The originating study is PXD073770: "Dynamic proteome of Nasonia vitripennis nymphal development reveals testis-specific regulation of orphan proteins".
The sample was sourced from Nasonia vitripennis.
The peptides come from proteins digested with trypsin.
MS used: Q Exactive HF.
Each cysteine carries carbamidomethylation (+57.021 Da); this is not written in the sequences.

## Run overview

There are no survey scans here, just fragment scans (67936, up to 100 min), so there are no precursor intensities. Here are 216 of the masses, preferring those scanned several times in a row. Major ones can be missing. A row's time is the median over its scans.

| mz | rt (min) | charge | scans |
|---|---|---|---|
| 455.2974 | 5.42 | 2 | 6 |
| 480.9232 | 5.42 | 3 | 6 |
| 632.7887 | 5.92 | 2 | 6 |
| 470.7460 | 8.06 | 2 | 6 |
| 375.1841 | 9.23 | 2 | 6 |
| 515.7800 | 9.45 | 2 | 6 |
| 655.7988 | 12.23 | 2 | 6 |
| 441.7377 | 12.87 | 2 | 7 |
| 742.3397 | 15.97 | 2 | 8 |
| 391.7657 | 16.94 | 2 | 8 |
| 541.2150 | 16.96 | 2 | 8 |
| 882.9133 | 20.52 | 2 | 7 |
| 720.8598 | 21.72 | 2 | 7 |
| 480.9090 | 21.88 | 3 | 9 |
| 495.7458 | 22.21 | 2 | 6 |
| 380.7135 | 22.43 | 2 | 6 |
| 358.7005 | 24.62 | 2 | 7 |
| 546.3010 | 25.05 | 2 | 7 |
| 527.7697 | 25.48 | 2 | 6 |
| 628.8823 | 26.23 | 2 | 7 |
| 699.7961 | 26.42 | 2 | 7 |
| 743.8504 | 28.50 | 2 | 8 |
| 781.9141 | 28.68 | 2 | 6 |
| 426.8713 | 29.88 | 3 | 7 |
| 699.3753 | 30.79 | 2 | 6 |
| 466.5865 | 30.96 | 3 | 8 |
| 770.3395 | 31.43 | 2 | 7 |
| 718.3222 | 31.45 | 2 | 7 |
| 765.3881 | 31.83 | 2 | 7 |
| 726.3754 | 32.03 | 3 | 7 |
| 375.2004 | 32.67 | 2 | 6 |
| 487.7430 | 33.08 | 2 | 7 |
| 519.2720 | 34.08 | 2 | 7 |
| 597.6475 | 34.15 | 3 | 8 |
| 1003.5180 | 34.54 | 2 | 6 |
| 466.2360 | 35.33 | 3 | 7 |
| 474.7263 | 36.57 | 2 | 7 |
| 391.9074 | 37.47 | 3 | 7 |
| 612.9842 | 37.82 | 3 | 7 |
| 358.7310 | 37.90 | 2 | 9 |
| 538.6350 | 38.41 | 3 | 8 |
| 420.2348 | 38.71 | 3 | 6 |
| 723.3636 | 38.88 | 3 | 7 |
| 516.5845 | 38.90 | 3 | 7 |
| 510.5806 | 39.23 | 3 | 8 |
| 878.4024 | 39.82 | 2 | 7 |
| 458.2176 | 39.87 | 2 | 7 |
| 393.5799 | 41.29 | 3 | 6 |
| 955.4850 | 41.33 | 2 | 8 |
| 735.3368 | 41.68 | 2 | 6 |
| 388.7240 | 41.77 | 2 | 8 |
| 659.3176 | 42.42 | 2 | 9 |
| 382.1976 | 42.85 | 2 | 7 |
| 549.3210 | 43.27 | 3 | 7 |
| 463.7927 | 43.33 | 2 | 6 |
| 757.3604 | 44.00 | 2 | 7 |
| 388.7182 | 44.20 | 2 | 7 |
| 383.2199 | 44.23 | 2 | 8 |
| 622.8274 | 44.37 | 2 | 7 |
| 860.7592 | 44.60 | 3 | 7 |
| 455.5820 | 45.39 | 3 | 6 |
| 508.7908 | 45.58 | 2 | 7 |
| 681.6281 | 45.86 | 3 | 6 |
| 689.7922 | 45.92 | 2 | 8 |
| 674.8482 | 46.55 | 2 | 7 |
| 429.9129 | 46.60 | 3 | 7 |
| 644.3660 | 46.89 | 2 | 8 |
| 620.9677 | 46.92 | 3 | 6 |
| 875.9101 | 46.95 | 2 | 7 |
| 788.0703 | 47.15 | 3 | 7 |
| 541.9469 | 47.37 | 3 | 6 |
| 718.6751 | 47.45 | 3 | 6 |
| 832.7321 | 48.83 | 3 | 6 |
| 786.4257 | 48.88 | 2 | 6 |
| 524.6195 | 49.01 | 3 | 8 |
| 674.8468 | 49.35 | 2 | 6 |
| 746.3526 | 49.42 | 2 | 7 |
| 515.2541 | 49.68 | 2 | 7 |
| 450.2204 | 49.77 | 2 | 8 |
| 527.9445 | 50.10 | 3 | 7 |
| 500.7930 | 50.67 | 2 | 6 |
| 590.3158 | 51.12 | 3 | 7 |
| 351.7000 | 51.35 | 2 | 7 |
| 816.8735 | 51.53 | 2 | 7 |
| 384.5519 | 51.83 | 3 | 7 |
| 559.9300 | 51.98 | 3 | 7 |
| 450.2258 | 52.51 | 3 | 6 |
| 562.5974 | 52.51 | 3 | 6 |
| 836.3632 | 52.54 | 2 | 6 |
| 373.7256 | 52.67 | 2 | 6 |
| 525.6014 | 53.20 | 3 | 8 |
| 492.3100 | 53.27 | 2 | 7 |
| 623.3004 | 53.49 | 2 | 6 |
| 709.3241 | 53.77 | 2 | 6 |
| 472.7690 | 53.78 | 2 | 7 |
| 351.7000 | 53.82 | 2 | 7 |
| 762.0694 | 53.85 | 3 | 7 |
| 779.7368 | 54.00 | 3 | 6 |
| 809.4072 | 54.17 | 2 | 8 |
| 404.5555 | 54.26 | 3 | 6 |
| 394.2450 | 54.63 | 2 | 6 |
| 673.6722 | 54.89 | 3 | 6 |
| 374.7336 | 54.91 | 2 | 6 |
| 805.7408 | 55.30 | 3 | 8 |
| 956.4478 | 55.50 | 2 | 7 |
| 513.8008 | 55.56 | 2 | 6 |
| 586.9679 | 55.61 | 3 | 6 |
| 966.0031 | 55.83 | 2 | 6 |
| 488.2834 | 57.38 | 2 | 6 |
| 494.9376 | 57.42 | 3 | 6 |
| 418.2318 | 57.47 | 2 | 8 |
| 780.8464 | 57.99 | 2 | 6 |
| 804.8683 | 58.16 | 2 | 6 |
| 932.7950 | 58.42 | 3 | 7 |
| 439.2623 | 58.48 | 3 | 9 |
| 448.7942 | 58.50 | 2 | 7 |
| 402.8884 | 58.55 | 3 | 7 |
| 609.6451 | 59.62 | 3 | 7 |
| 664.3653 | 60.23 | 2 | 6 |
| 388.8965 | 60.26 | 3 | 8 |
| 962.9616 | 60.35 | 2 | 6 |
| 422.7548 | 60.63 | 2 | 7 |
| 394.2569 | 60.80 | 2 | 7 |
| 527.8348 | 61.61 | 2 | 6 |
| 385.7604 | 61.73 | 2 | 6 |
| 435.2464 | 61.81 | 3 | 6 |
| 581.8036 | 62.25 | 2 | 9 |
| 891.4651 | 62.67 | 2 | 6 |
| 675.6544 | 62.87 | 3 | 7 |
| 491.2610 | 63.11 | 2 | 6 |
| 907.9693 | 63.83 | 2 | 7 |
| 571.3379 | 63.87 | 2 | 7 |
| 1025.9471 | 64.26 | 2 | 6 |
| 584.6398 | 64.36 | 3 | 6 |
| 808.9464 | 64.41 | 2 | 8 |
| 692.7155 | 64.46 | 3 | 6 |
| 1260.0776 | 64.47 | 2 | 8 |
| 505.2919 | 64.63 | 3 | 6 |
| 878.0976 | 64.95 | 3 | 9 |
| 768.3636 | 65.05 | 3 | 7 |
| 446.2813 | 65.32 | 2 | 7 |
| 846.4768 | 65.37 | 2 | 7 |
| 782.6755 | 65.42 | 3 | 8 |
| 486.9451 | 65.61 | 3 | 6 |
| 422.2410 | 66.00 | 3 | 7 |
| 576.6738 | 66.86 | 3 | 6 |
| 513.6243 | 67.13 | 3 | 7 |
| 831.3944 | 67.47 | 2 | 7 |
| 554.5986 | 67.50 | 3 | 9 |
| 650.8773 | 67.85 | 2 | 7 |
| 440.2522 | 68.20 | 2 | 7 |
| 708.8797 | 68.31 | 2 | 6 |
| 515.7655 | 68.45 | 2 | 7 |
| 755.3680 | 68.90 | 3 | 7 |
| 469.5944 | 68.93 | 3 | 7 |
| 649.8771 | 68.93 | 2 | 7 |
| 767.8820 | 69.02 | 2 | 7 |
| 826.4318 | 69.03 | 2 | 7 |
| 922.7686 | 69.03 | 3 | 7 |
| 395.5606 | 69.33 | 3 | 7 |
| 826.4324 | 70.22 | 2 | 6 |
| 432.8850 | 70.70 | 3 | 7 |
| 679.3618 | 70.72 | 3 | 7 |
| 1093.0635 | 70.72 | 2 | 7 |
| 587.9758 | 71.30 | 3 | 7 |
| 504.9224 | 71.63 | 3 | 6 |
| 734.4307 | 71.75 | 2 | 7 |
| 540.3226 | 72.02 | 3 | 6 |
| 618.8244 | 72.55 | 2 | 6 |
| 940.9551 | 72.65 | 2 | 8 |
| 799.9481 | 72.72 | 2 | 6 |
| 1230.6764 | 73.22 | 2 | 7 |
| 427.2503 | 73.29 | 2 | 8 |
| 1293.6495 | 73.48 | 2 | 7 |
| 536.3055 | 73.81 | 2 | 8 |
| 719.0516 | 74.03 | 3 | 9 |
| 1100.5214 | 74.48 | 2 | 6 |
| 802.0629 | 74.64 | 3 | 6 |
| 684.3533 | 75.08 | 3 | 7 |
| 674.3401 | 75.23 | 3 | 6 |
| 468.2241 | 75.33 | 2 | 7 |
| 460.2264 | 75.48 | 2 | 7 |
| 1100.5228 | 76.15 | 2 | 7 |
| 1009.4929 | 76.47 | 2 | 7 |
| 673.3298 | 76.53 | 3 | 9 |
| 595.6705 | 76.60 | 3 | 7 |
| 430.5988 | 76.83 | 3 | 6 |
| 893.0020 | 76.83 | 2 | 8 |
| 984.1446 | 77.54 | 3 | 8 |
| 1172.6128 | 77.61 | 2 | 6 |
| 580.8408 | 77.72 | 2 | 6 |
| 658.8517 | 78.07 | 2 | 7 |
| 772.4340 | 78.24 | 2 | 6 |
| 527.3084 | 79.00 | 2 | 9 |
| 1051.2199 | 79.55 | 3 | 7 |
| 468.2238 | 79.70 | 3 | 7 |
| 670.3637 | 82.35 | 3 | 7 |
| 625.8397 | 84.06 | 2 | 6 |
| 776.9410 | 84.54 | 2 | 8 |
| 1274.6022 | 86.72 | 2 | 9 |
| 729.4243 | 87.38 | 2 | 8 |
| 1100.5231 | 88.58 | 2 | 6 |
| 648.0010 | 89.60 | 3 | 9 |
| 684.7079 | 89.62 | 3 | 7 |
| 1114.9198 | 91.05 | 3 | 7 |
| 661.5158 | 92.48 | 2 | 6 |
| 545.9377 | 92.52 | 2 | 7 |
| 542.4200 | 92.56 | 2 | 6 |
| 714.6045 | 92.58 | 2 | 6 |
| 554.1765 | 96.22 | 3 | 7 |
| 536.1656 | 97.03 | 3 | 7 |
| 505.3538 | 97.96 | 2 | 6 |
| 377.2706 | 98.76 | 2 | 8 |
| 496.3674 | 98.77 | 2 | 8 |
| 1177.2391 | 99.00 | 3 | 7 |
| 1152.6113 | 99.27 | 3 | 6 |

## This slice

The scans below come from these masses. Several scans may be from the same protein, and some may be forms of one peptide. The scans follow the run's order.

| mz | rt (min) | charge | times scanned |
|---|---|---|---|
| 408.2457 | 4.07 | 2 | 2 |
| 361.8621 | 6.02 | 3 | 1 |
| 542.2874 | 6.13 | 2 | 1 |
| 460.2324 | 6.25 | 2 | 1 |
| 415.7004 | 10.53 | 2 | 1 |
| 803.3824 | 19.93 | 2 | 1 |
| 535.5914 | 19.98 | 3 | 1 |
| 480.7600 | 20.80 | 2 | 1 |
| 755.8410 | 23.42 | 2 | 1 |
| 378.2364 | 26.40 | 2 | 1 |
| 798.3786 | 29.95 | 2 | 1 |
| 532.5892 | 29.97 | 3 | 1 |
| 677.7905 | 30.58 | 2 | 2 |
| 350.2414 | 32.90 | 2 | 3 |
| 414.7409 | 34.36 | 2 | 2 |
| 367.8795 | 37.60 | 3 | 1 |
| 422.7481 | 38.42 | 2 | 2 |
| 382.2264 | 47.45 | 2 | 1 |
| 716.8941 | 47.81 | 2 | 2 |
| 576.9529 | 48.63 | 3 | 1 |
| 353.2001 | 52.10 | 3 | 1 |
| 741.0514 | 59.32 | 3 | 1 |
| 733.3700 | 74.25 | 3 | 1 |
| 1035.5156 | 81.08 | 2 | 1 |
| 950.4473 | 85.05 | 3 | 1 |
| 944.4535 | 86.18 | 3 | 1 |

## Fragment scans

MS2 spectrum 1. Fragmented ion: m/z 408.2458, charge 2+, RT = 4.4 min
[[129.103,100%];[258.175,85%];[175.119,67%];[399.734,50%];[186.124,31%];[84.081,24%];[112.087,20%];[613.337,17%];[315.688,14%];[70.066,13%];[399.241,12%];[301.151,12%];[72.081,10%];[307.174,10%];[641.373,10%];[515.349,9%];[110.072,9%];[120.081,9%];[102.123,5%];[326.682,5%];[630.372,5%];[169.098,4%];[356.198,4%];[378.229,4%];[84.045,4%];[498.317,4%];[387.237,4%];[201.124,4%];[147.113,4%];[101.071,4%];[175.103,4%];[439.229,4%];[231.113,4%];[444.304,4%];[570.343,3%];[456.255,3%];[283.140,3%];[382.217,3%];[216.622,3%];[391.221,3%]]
Fragment ions: y1 (175.12), y3 (444.30), y4 (515.35), y4++ (258.18), y5 (630.37), y5++ (315.69), b2 (186.12), b3 (301.15), b6 (641.37), y4-NH3 (498.32), y5-NH3 (613.34), y5-NH3++ (307.17), b2-NH3 (169.10), b3-H2O (283.14), precursor-H2O++ (399.24), precursor-NH3++ (399.73), DALR internal (456.26), immonium K-NH3 (84.08), immonium R-NH3 (112.09)
What it could be:
* GKDALRR | high
From: Large ribosomal subunit protein uL13 (100118263, A0A7M7LRT6)

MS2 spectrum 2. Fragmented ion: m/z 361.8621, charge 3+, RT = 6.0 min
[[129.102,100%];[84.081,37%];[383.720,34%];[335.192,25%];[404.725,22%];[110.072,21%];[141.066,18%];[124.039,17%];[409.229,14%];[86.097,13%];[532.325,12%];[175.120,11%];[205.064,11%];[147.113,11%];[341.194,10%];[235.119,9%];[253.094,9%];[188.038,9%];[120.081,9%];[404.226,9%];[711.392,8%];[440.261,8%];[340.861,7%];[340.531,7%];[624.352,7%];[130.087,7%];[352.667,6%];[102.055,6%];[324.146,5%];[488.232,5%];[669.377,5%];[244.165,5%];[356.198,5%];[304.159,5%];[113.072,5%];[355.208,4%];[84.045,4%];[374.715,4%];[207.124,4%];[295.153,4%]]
Fragment ions: y1 (175.12), y3 (404.23), y4 (532.33), y5 (669.38), y5++ (335.19), y6++ (383.72), y7++ (440.26), b2 (205.06), y6-H2O++ (374.72), b2-CH4SO (141.07), precursor-CH4SO+++ (340.53), immonium Q-NH3 (84.05), immonium K-NH3 (84.08), immonium L/I (86.10), immonium H (110.07)
What it could be:
* GM[+15.9949]IPHKTQR | very high
From: Large ribosomal subunit protein uL13 (100118263, A0A7M7LRT6)

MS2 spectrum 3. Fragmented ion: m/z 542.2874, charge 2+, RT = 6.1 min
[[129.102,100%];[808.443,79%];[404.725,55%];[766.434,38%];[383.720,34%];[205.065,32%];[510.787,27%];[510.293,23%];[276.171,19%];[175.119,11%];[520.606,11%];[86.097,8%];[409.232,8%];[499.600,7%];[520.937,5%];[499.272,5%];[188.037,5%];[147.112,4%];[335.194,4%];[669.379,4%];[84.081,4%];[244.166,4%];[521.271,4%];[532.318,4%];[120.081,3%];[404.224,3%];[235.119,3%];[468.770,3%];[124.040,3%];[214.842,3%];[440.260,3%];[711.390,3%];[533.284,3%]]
The same neutral mass as scan 2, in a different charge state and at about the same time. Recurring here: that scan's b2, y1, y3, y4, y5, y5++, y6++ and y7++.
Fragment ions: y1 (175.12), y3 (404.22), y4 (532.32), y5 (669.38), y5++ (335.19), y6 (766.43), y6++ (383.72), y7++ (440.26), b2 (205.07), precursor-CH4SO++ (510.29), precursor-H2O++ (533.28), immonium K-NH3 (84.08), immonium L/I (86.10)
What it could be:
* GM[+15.9949]IPHKTQR | high
From: Large ribosomal subunit protein uL13 (100118263, A0A7M7LRT6)

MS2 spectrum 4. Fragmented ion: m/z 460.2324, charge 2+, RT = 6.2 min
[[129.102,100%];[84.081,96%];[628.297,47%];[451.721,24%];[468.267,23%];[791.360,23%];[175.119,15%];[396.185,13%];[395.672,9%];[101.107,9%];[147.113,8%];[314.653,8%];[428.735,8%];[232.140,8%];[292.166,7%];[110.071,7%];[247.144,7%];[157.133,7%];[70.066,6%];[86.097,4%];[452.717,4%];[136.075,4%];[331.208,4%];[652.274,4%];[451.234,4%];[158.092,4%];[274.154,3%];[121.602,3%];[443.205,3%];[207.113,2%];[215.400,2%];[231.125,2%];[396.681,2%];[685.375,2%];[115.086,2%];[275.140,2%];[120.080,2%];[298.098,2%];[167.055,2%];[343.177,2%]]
Fragment ions: y1 (175.12), y2 (232.14), y3 (331.21), y4 (468.27), y5 (628.30), y5++ (314.65), y6 (791.36), y6++ (396.19), b2 (292.17), y1-NH3 (158.09), b2-H2O (274.15), b2-NH3 (275.14), a1 (101.11), precursor-NH3++ (451.72), CH internal (298.10), immonium K-NH3 (84.08), immonium H (110.07), immonium Y (136.08)
What it could be:
* KYCHVGR | very high
From: Large ribosomal subunit protein uL13 (100118263, A0A7M7LRT6)

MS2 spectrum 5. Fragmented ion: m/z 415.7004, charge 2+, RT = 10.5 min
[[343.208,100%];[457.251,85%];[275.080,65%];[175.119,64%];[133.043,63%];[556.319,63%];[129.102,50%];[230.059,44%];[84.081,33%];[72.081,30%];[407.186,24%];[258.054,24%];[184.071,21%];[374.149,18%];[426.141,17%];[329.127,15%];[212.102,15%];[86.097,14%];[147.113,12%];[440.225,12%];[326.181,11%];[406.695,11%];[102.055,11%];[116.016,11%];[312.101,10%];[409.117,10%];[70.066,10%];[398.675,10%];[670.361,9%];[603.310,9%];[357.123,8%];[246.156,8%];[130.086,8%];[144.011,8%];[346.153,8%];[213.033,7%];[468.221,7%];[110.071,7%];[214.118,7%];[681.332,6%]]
Fragment ions: y1 (175.12), y2 (246.16), y3 (343.21), y4 (457.25), y5 (556.32), y6 (670.36), b2 (275.08), b3 (374.15), y3-NH3 (326.18), y4-NH3 (440.23), b2-NH3 (258.05), b3-NH3 (357.12), a1 (133.04), a3 (346.15), precursor-H2O++ (406.70), precursor-NH3++ (407.19), NP internal (212.10), NV internal (214.12), immonium P (70.07), immonium V (72.08)
What it could be:
* CNVNPAR | very high
From: Large ribosomal subunit protein uL13 (100118263, A0A7M7LRT6)

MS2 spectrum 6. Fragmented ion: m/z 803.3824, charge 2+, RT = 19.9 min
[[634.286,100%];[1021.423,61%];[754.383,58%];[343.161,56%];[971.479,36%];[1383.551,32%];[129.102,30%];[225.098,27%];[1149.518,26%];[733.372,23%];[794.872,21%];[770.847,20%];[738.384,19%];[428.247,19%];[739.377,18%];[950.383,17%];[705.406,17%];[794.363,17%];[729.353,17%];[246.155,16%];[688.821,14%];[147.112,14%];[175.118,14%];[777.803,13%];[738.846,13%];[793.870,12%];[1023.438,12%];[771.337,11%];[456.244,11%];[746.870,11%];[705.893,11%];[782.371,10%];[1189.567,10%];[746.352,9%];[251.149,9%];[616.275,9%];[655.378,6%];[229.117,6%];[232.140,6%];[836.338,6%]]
Fragment ions: y1 (147.11), y5 (634.29), y7 (836.34), y8 (950.38), y9 (1021.42), y10 (1149.52), y12++ (688.82), b2 (229.12), b3 (343.16), b4 (456.24), b6 (655.38), b9 (971.48), y1-H2O (129.10), y5-H2O (616.28), a4 (428.25), precursor-H2O++ (793.87), precursor-NH3++ (794.36)
What it could be:
* IDNLKANSDPTCEK with an M+1 precursor | very high
From: Pleiotrophin/Midkine C-terminal domain-containing protein (100121341, A0A7M7HCL0)

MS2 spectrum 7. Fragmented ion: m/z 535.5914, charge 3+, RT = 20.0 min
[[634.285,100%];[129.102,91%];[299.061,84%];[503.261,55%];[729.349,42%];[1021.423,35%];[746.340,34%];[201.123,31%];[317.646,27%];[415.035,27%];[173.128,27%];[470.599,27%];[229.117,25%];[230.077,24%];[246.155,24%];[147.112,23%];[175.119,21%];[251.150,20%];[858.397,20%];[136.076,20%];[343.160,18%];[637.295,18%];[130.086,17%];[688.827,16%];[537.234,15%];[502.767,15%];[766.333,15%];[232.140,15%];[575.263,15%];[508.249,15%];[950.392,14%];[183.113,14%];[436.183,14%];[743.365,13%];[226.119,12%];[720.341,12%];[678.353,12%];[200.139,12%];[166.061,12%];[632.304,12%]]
Fragment ions: y1 (147.11), y3 (436.18), y4 (537.23), y5 (634.29), y5++ (317.65), y8 (950.39), y9 (1021.42), y10++ (575.26), y12++ (688.83), y13++ (746.34), b2 (229.12), b3 (343.16), y1-H2O (129.10), y1-NH3 (130.09), a2 (201.12)
What it could be:
* IDNLKANSDPTCEK | very high
From: Pleiotrophin/Midkine C-terminal domain-containing protein (100121341, A0A7M7HCL0)

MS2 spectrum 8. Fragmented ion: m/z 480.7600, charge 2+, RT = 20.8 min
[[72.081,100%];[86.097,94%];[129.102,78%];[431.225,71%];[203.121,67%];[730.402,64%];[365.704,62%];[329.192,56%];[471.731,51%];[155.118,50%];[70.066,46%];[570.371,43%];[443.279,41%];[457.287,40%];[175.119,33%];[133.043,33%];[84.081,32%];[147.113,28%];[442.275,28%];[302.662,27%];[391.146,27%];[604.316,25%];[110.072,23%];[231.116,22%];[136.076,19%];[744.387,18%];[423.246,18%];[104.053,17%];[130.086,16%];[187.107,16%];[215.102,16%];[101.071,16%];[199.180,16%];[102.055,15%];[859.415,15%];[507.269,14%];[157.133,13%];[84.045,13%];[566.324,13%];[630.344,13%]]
Fragment ions: y1 (175.12), y3 (329.19), y4 (457.29), y5 (570.37), y6 (730.40), y6++ (365.70), y7++ (431.23), b2 (231.12), b3 (391.15), a2 (203.12), immonium P (70.07), immonium V (72.08), immonium K-NH3 (84.08), immonium L/I (86.10), immonium M (104.05), immonium C(cam) (133.04)
What it could be:
* VMCLKPGR | very high
From: Large ribosomal subunit protein uL13 (100118263, A0A7M7LRT6)

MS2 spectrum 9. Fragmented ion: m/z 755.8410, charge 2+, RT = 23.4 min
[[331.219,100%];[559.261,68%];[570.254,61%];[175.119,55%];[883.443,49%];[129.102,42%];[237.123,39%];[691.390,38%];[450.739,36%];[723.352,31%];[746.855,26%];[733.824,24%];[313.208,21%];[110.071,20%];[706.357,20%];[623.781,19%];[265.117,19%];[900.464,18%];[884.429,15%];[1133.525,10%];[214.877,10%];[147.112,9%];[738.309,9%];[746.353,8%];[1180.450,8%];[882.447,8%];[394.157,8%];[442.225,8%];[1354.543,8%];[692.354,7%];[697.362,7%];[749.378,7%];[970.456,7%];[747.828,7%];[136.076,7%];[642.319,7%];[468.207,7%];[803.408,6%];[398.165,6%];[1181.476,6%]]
Fragment ions: y1 (175.12), y2 (331.22), y5 (706.36), y6 (803.41), y7 (900.46), y7++ (450.74), y9++ (559.26), y10++ (623.78), b2 (265.12), b3 (394.16), b10 (1180.45), y2-H2O (313.21), y7-H2O (882.45), y7-NH3 (883.44), y7-NH3++ (442.23), a2 (237.12), PPPYD internal (570.25), immonium Y (136.08)
What it could be:
* TYEGCPPPYDRR | very high
From: Large ribosomal subunit protein uL13 (100118263, A0A7M7LRT6)

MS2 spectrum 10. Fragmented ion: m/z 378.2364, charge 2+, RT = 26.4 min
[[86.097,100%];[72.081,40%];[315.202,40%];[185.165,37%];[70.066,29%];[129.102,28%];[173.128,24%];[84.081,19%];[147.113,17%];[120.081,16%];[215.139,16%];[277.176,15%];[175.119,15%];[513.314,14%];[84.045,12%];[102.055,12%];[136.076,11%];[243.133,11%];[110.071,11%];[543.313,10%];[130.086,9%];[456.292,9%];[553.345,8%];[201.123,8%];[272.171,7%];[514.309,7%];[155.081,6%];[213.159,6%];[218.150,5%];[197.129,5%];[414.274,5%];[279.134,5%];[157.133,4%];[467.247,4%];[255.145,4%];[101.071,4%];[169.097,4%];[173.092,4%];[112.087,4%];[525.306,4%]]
Fragment ions: y1 (147.11), y2 (218.15), y3 (315.20), y4 (414.27), y5 (543.31), b2 (213.16), y1-H2O (129.10), y1-NH3 (130.09), y2-NH3 (201.12), y5-H2O (525.31), a2 (185.17), PA internal (169.10), VP internal (197.13), IE-CO internal (215.14), IE internal (243.13), immonium P (70.07), immonium V (72.08), immonium E-H2O (84.05), immonium K-NH3 (84.08), immonium L/I (86.10), immonium E (102.06)
What it could be:
* VIEVPAK | very high
From: Selenide, water dikinase (A0A7M7TD90)

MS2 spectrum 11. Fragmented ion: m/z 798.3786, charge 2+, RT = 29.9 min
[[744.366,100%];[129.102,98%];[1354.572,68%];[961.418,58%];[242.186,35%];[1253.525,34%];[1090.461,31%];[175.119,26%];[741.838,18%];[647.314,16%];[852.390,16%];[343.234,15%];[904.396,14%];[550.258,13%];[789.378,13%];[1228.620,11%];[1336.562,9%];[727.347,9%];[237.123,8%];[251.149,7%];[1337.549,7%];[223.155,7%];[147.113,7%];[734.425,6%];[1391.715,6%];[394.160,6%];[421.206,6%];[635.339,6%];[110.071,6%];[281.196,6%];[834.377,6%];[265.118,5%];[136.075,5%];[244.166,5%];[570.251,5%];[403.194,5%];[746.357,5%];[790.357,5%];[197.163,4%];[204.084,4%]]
Fragment ions: y1 (175.12), y4 (550.26), y5 (647.31), y6 (744.37), y7 (904.40), y8 (961.42), y9 (1090.46), y10 (1253.53), y11 (1354.57), y12++ (741.84), b2 (242.19), b3 (343.23), b5 (635.34), b7 (852.39), y11-H2O (1336.56), y11-NH3 (1337.55), b7-H2O (834.38), precursor-H2O++ (789.38), TY-CO internal (237.12), TY internal (265.12), TYE internal (394.16), PPPYD internal (570.25), immonium Y (136.08)
What it could be:
* LKTYEGCPPPYDR | very high
From: Large ribosomal subunit protein uL13 (100118263, A0A7M7LRT6)

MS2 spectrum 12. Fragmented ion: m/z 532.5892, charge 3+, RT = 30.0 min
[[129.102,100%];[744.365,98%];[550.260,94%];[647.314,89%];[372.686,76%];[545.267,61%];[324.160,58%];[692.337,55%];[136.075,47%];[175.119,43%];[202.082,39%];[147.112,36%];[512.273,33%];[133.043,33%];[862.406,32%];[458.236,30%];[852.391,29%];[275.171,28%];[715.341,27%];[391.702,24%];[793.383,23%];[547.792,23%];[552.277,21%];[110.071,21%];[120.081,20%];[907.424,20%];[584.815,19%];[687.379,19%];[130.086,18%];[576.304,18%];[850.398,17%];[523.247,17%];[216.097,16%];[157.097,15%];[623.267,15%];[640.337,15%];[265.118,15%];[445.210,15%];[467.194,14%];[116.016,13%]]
The same neutral mass as scan 11, at another charge and at about the same time. The peaks in common include that scan's b7, y1, y4, y5 and y6.
Fragment ions: y1 (175.12), y4 (550.26), y5 (647.31), y5++ (324.16), y6 (744.37), y6++ (372.69), b7 (852.39), immonium C(cam) (133.04), immonium Y (136.08)
What it could be:
* LKTYEGCPPPYDR | high
From: Large ribosomal subunit protein uL13 (100118263, A0A7M7LRT6)

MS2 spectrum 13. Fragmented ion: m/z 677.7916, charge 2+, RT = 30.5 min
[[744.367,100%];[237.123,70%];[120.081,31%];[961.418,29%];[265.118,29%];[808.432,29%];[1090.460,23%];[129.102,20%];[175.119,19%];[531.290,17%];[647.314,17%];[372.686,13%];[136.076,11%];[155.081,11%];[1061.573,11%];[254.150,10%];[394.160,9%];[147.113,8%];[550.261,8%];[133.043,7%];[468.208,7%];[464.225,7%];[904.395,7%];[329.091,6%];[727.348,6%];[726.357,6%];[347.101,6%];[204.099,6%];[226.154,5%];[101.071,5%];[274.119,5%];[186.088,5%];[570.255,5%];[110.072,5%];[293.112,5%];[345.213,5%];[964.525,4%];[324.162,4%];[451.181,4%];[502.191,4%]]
Against scan 9, the neutral mass is about 156.10 Da lighter. Shared peaks include that scan's b2, b3 and y1. Moved by the same mass, divided by the ion's charge: that scan's y5 to 550.26 (y4 here), y6 to 647.31 (y5 here), y7 to 744.37 (y6 here), y7++ to 372.69 (y6++ here).
Fragment ions: y1 (175.12), y4 (550.26), y5 (647.31), y5++ (324.16), y6 (744.37), y6++ (372.69), y7 (904.40), y8 (961.42), y9 (1090.46), b2 (265.12), b3 (394.16), b4 (451.18), y6-H2O (726.36), a2 (237.12), YE internal (293.11), EGC-H2O internal (329.09), EGC internal (347.10), PPPYD internal (570.26), immonium C(cam) (133.04), immonium Y (136.08)
What it could be:
* TYEGCPPPYDR | very high
From: Large ribosomal subunit protein uL13 (100118263, A0A7M7LRT6)
Apparently also in the isolation window: GSFPGVPTHQPTK [z=2] - y1 (147.11), y3 (345.21), y7 (808.43), y9 (964.53), y10 (1061.57)

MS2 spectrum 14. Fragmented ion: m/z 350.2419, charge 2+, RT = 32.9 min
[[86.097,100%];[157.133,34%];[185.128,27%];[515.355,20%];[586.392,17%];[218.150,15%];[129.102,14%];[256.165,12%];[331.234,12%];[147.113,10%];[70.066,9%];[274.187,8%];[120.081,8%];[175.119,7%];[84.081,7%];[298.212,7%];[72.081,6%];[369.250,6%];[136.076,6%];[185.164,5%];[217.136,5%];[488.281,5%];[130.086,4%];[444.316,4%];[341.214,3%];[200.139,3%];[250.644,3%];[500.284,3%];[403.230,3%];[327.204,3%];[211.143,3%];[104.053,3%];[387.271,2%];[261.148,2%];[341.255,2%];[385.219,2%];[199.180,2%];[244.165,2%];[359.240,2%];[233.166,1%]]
Fragment ions: y1 (147.11), y2 (218.15), y3 (331.23), y4 (444.32), y5 (515.36), y6 (586.39), b2 (185.13), b3 (256.17), b4 (369.25), y1-H2O (129.10), y1-NH3 (130.09), y2-H2O (200.14), a2 (157.13), a4 (341.26), AII internal (298.21), immonium K-NH3 (84.08), immonium L/I (86.10)
What it could be:
* LAAIIAK | very high
From: Large ribosomal subunit protein uL13 (100118263, A0A7M7LRT6)

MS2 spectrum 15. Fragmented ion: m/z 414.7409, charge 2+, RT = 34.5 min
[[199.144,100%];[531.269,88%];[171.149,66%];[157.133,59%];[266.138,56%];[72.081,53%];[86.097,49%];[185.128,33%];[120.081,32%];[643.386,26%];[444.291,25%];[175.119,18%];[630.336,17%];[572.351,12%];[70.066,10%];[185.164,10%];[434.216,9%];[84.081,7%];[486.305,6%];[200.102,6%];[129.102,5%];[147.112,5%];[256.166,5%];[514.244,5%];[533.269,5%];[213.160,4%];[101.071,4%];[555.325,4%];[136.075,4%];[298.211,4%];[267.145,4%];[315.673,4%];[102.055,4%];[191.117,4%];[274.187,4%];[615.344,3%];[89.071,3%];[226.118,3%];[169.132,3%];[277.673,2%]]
Fragment ions: y1 (175.12), y4 (434.22), y5 (531.27), y5++ (266.14), y6 (630.34), y6++ (315.67), b2 (199.14), b3 (298.21), y5-NH3 (514.24), a2 (171.15), PGA internal (226.12), immonium P (70.07), immonium V (72.08)
What it could be:
* VVVPGAMR | high
From: Large ribosomal subunit protein uL13 (100118263, A0A7M7LRT6)
Apparently also in the isolation window: ALAQGLVR [z=2] - b2 (185.13), b3 (256.17), y2 (274.19), y4 (444.29), y5 (572.35), y6 (643.39)

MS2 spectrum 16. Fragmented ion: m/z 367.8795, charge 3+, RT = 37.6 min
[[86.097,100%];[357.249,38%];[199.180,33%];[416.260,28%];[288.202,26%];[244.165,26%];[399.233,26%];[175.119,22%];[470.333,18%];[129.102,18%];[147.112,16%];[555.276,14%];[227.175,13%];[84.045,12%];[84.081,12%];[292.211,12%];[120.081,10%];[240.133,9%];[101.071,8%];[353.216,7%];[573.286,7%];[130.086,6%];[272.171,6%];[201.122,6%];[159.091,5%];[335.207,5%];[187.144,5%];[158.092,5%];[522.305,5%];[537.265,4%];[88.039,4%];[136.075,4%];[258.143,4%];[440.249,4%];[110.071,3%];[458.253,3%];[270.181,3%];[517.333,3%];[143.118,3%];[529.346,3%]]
Fragment ions: y1 (175.12), y2 (288.20), y3 (416.26), y4 (529.35), b2 (258.14), b5 (573.29), y1-NH3 (158.09), y3-NH3 (399.23), b2-H2O (240.13), b3-H2O (353.22), b4-H2O (440.25), b5-H2O (555.28), LS internal (201.12), immonium E-H2O (84.05), immonium K-NH3 (84.08), immonium L/I (86.10), immonium D (88.04), immonium Q (101.07)
What it could be:
* EKLSDLQLR | very high
From: GOLD domain-containing protein (A0A7M7LJH2)

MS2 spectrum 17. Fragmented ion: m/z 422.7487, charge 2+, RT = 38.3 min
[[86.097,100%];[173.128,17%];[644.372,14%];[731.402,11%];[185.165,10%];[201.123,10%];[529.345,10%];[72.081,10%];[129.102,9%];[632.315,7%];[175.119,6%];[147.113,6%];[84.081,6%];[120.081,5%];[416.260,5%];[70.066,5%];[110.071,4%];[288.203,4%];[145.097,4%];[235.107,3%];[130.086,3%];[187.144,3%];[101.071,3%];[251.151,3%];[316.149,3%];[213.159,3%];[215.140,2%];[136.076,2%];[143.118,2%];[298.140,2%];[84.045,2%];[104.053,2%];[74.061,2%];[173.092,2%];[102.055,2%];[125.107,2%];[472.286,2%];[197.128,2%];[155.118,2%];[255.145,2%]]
Compared with scan 16, the neutral mass is about 257.13 Da lighter. Recurring here: scan 16's y1, y2, y3 and y4. Moved by the same mass: that scan's b5 to 316.15 (b3 here).
Fragment ions: y1 (175.12), y2 (288.20), y3 (416.26), y4 (529.35), y5 (644.37), y6 (731.40), b2 (201.12), b3 (316.15), b3-H2O (298.14), a2 (173.13), immonium Q-NH3 (84.05), immonium L/I (86.10), immonium Q (101.07)
What it could be:
* LSDLQLR | very high
From: GOLD domain-containing protein (A0A7M7LJH2)

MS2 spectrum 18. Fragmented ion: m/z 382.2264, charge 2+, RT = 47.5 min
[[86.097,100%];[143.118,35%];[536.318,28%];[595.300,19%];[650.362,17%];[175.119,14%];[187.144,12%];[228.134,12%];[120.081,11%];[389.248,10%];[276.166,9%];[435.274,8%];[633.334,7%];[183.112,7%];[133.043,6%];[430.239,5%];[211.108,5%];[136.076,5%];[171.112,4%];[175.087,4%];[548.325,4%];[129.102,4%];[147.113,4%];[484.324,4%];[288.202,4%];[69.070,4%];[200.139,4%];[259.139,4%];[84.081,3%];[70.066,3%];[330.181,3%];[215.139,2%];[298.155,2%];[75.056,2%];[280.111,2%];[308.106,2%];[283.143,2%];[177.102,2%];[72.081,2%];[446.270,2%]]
Fragment ions: y1 (175.12), y2 (276.17), y3 (389.25), y4 (446.27), y6 (650.36), b2 (171.11), y2-NH3 (259.14), y6-NH3 (633.33), a2 (143.12), LT-CO internal (187.14), LT internal (215.14), immonium L/I (86.10), immonium F (120.08)
What it could be:
* LGFGLTR | very high
From: Uncharacterized protein (103316396, A0A7M7H4R3)

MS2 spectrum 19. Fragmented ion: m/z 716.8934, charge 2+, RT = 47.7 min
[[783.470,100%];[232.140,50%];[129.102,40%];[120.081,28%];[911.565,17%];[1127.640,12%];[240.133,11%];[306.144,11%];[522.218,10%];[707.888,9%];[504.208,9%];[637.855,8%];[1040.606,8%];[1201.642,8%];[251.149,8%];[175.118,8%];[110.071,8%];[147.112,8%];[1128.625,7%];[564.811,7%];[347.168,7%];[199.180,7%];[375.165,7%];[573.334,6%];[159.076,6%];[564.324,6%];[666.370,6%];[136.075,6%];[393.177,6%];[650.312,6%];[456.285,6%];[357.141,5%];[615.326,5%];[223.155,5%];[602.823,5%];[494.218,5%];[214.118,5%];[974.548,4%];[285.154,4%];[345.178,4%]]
Fragment ions: y1 (175.12), y2 (232.14), y3 (347.17), y5 (573.33), y7 (783.47), y8 (911.57), y8++ (456.29), y9 (1040.61), y10 (1127.64), y10++ (564.32), y11++ (637.86), y12++ (666.37), b2 (159.08), b3 (306.14), b4 (393.18), b5 (522.22), b6 (650.31), b11 (1201.64), b4-H2O (375.17), b5-H2O (504.21), precursor-H2O++ (707.89), SEK internal (345.18), immonium F (120.08)
What it could be:
* TGFSEKPILIDGR | very high
From: Large ribosomal subunit protein uL13 (100118263, A0A7M7LRT6)

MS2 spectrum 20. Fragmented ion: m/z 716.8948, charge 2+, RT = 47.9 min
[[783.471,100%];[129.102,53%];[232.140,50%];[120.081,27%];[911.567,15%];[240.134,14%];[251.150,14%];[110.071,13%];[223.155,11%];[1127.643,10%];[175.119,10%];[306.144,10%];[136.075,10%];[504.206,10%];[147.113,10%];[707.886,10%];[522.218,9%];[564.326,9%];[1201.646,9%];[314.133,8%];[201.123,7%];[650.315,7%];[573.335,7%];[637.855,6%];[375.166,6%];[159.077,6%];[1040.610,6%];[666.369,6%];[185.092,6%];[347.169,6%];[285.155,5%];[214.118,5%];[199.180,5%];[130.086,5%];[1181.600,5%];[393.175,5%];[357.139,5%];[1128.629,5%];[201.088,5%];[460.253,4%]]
The same precursor as scan 19 and at about the same time. Shared peaks include scan 19's y5, y7, y8, y9, y10, y10++, y11++ and y12++.
Fragment ions: y1 (175.12), y2 (232.14), y3 (347.17), y4 (460.25), y5 (573.34), y7 (783.47), y8 (911.57), y9 (1040.61), y10 (1127.64), y10++ (564.33), y11++ (637.86), y12++ (666.37), b2 (159.08), b3 (306.14), b4 (393.18), b5 (522.22), b6 (650.32), b11 (1201.65), b4-H2O (375.17), b5-H2O (504.21), precursor-H2O++ (707.89), immonium F (120.08)
What it could be:
* TGFSEKPILIDGR | very high
From: Large ribosomal subunit protein uL13 (100118263, A0A7M7LRT6)

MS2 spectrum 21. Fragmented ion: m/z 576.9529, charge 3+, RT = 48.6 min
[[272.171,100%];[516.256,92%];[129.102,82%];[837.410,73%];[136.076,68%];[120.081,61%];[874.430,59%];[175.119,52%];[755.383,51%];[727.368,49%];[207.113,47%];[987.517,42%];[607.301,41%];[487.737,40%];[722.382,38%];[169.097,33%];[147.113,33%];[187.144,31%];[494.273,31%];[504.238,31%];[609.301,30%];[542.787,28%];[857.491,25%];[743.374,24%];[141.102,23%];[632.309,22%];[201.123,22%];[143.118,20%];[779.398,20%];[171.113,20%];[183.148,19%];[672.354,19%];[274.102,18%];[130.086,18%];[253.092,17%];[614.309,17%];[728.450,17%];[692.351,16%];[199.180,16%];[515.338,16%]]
Fragment ions: y1 (175.12), y4 (494.27), y5 (609.30), y6 (722.38), y7 (837.41), y8++ (487.74), y11++ (607.30), b4 (516.26), b7 (755.38), b9++ (504.24), b8-H2O (874.43), PA-CO internal (141.10), PA internal (169.10), HD internal (253.09), immonium F (120.08)
What it could be:
* RPFDPAAHDLDATFR | very high
From: Selenide, water dikinase (A0A7M7TD90)

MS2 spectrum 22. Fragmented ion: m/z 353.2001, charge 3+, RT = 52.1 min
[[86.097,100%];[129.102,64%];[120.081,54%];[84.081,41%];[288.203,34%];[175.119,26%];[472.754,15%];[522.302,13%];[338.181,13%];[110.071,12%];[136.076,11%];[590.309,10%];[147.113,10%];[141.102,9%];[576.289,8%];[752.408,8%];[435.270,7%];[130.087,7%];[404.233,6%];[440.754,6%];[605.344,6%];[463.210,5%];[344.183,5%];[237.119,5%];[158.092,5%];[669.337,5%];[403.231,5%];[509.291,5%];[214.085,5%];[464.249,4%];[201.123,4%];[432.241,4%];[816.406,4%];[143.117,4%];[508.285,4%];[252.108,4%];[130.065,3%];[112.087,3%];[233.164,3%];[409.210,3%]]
Fragment ions: y1 (175.12), y2 (288.20), y3 (435.27), y4 (522.30), y5 (669.34), y6 (816.41), y7++ (472.75), y1-NH3 (158.09), y6-CH4SO (752.41), y7-CH4SO++ (440.75), immonium K-NH3 (84.08), immonium L/I (86.10), immonium R-NH3 (112.09), immonium F (120.08)
What it could be:
* LKFM[+15.9949]SFLR | very high
From: Large ribosomal subunit protein uL13 (100118263, A0A7M7LRT6)

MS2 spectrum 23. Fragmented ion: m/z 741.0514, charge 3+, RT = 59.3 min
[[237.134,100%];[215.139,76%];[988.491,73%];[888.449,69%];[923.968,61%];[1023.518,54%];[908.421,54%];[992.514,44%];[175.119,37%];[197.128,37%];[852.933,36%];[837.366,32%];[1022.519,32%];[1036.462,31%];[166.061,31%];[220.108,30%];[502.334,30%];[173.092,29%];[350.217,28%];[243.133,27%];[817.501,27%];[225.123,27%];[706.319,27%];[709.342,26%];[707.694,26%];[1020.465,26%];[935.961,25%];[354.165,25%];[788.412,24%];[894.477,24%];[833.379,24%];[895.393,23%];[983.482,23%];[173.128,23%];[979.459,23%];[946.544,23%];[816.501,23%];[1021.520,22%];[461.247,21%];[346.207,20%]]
Fragment ions: y3 (346.21), y9 (1021.52), y17++ (935.96), y18++ (992.51), y19+++ (707.69), b2 (237.13), b3 (350.22), b16++ (888.45), y9 13C (1022.52)
What it could be:
* VHLDIQVGEHAIDYANVAQK with an M+1 precursor | low
From: GOLD domain-containing protein (A0A7M7LJH2), if the peptide is right

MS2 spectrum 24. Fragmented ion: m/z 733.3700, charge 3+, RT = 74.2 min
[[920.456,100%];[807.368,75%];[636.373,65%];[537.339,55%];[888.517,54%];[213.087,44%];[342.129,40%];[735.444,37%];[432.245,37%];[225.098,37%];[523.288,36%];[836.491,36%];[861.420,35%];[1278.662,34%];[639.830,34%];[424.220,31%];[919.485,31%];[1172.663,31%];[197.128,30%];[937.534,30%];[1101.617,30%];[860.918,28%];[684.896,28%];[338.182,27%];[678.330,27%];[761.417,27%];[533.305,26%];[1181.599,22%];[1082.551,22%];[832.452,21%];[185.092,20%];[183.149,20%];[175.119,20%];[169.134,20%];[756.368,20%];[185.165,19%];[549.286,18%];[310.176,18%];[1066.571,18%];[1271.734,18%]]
Fragment ions: y2 (310.18), y3 (424.22), y4 (523.29), y5 (636.37), y6 (735.44), y7 (836.49), y8 (937.53), y9 (1066.57), y10 (1181.60), y11 (1278.66), y11++ (639.83), b4 (549.29), b5 (678.33), b6 (807.37), b7 (920.46), PD-CO internal (185.09), PD internal (213.09), PDE internal (342.13)
What it could be:
* KCFIEEIPDETTVIVNYK | very high
From: GOLD domain-containing protein (A0A7M7LJH2)

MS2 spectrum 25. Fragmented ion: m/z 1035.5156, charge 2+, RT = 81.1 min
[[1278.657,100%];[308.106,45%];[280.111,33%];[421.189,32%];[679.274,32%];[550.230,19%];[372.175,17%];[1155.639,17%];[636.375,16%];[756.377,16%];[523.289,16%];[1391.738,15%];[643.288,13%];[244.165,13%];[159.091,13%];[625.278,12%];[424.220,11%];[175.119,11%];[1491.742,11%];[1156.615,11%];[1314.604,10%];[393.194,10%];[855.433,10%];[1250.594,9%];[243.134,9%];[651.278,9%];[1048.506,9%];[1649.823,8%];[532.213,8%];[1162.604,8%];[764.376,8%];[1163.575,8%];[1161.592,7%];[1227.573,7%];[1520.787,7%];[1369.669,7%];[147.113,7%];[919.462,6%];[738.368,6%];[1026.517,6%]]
Relative to scan 24, this peptide measures about 128.07 Da lighter. The peaks in common include that scan's y3, y4, y5 and y11.
Fragment ions: y1 (147.11), y3 (424.22), y4 (523.29), y5 (636.38), y11 (1278.66), y12 (1391.74), y13 (1520.79), y14 (1649.82), b2 (308.11), b3 (421.19), b4 (550.23), b5 (679.27), a2 (280.11), a3 (393.19), a5 (651.28), IE internal (243.13), IEE internal (372.18), PDETTV internal (643.29)
What it could be:
* CFIEEIPDETTVIVNYK | high
From: GOLD domain-containing protein (A0A7M7LJH2)

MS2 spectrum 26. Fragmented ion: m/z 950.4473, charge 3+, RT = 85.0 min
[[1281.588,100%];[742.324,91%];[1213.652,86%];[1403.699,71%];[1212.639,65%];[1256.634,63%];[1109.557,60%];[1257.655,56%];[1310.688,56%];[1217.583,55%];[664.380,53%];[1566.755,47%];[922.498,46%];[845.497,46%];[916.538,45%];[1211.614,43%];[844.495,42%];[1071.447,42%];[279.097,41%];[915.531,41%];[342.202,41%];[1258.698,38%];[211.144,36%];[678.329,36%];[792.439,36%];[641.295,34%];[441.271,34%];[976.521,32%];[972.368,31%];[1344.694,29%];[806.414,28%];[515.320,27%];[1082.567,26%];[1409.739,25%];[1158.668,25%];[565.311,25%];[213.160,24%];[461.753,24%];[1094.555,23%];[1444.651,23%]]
Fragment ions: y6 (742.32), y8 (972.37), y9 (1071.45), y11 (1281.59), y11++ (641.30), y12 (1444.65), b6 (565.31), b7 (664.38), b8 (792.44), b11 (1109.56), b12 (1256.63), b13 (1403.70), b14 (1566.76), y6-CH4SO (678.33), y11-CH4SO (1217.58), b10-H2O (976.52), PL internal (211.14), LV internal (213.16)
What it could be:
* HGGLSLVQTTDFFYPLVDDPYMM[+15.9949]GK with an M+2 precursor | low
* HGGLSLVQTTDFFYPLVDDPYM[+15.9949]MGK with an M+2 precursor | low
The fragments leave the site open.
From: Selenide, water dikinase (A0A7M7TD90)

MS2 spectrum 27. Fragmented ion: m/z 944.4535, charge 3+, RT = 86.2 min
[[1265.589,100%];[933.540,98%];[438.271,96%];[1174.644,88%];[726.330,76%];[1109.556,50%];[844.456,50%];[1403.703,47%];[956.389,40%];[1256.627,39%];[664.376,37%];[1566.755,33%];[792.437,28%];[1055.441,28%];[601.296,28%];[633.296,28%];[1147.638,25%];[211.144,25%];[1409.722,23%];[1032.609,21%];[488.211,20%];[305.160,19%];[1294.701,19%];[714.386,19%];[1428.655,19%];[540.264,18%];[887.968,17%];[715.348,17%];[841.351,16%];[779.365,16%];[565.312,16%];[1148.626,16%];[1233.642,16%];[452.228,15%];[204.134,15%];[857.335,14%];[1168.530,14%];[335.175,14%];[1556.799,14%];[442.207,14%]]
Fragment ions: y2 (204.13), y3 (335.18), y6 (726.33), y7 (841.35), y8 (956.39), y9 (1055.44), y10 (1168.53), y11 (1265.59), y11++ (633.30), y12 (1428.66), b5 (452.23), b6 (565.31), b7 (664.38), b8 (792.44), b11 (1109.56), b12 (1256.63), b13 (1403.70), b14 (1566.76), y13-H2O++ (779.37), PL internal (211.14), PLVDD internal (540.26)
What it could be:
* HGGLSLVQTTDFFYPLVDDPYMMGK | very high
From: Selenide, water dikinase (A0A7M7TD90)
Apparently also in the isolation window: AGGFFDFDVPVIGEPPPK [z=2] - y4 (438.27), y9 (933.54), y10 (1032.61), y11 (1147.64), y12 (1294.70), y13 (1409.72), y14 (1556.80)

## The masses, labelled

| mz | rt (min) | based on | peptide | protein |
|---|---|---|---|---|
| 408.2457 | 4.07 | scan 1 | GKDALRR | Large ribosomal subunit protein uL13 (A0A7M7LRT6) |
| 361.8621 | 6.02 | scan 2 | GM[+15.9949]IPHKTQR | Large ribosomal subunit protein uL13 (A0A7M7LRT6) |
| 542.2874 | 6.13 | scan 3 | GM[+15.9949]IPHKTQR | Large ribosomal subunit protein uL13 (A0A7M7LRT6) |
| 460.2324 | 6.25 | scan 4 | KYCHVGR | Large ribosomal subunit protein uL13 (A0A7M7LRT6) |
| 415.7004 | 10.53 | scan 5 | CNVNPAR | Large ribosomal subunit protein uL13 (A0A7M7LRT6) |
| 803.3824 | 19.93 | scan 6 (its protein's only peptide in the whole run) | IDNLKANSDPTCEK with an M+1 precursor | Pleiotrophin/Midkine C-terminal domain-containing protein (A0A7M7HCL0) (rests on one peptide) |
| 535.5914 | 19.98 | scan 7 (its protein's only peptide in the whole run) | IDNLKANSDPTCEK | Pleiotrophin/Midkine C-terminal domain-containing protein (A0A7M7HCL0) (rests on one peptide) |
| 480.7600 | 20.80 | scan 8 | VMCLKPGR | Large ribosomal subunit protein uL13 (A0A7M7LRT6) |
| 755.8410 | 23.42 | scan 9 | TYEGCPPPYDRR | Large ribosomal subunit protein uL13 (A0A7M7LRT6) |
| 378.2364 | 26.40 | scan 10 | VIEVPAK | Selenide, water dikinase (A0A7M7TD90) |
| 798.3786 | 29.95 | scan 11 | LKTYEGCPPPYDR | Large ribosomal subunit protein uL13 (A0A7M7LRT6) |
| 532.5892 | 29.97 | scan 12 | LKTYEGCPPPYDR | Large ribosomal subunit protein uL13 (A0A7M7LRT6) |
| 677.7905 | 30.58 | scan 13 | TYEGCPPPYDR | Large ribosomal subunit protein uL13 (A0A7M7LRT6) |
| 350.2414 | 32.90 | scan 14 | LAAIIAK | Large ribosomal subunit protein uL13 (A0A7M7LRT6) |
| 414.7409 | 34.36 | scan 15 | VVVPGAMR | Large ribosomal subunit protein uL13 (A0A7M7LRT6) |
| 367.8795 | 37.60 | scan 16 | EKLSDLQLR | GOLD domain-containing protein (A0A7M7LJH2) |
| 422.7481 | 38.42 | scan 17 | LSDLQLR | GOLD domain-containing protein (A0A7M7LJH2) |
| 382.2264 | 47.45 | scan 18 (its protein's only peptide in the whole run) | LGFGLTR | Uncharacterized protein (A0A7M7H4R3) (rests on one peptide) |
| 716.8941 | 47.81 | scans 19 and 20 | TGFSEKPILIDGR | Large ribosomal subunit protein uL13 (A0A7M7LRT6) |
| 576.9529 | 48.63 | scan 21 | RPFDPAAHDLDATFR | Selenide, water dikinase (A0A7M7TD90) |
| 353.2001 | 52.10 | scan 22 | LKFM[+15.9949]SFLR | Large ribosomal subunit protein uL13 (A0A7M7LRT6) |
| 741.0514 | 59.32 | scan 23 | VHLDIQVGEHAIDYANVAQK with an M+1 precursor (uncertain) | GOLD domain-containing protein (A0A7M7LJH2), if the peptide is right |
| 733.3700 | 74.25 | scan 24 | KCFIEEIPDETTVIVNYK | GOLD domain-containing protein (A0A7M7LJH2) |
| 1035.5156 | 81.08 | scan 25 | CFIEEIPDETTVIVNYK | GOLD domain-containing protein (A0A7M7LJH2) |
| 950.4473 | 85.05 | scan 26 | HGGLSLVQTTDFFYPLVDDPYMM[+15.9949]GK with an M+2 precursor (site uncertain) | Selenide, water dikinase (A0A7M7TD90) |
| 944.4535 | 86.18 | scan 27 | HGGLSLVQTTDFFYPLVDDPYMMGK | Selenide, water dikinase (A0A7M7TD90) |

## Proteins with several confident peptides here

- Scans 1, 2, 3, 4, 5, 8, 9, 11, 12, 13, 14, 15, 19, 20 and 22: 12 peptides of Large ribosomal subunit protein uL13 (100118263, A0A7M7LRT6). These scans cover residues 2-14, 21-27, 54-61, 64-70, 88-117 and 120-142 of its 204 residues.
- Scans 10, 21, 26 and 27: 3 peptides of Selenide, water dikinase (A0A7M7TD90). These scans cover residues 32-46, 108-132 and 400-406 of its 413 residues.
- Scans 16, 17, 24 and 25: 4 peptides of GOLD domain-containing protein (A0A7M7LJH2). These scans cover residues 32-49 and 141-149 of its 217 residues. Scan 23 may belong here too.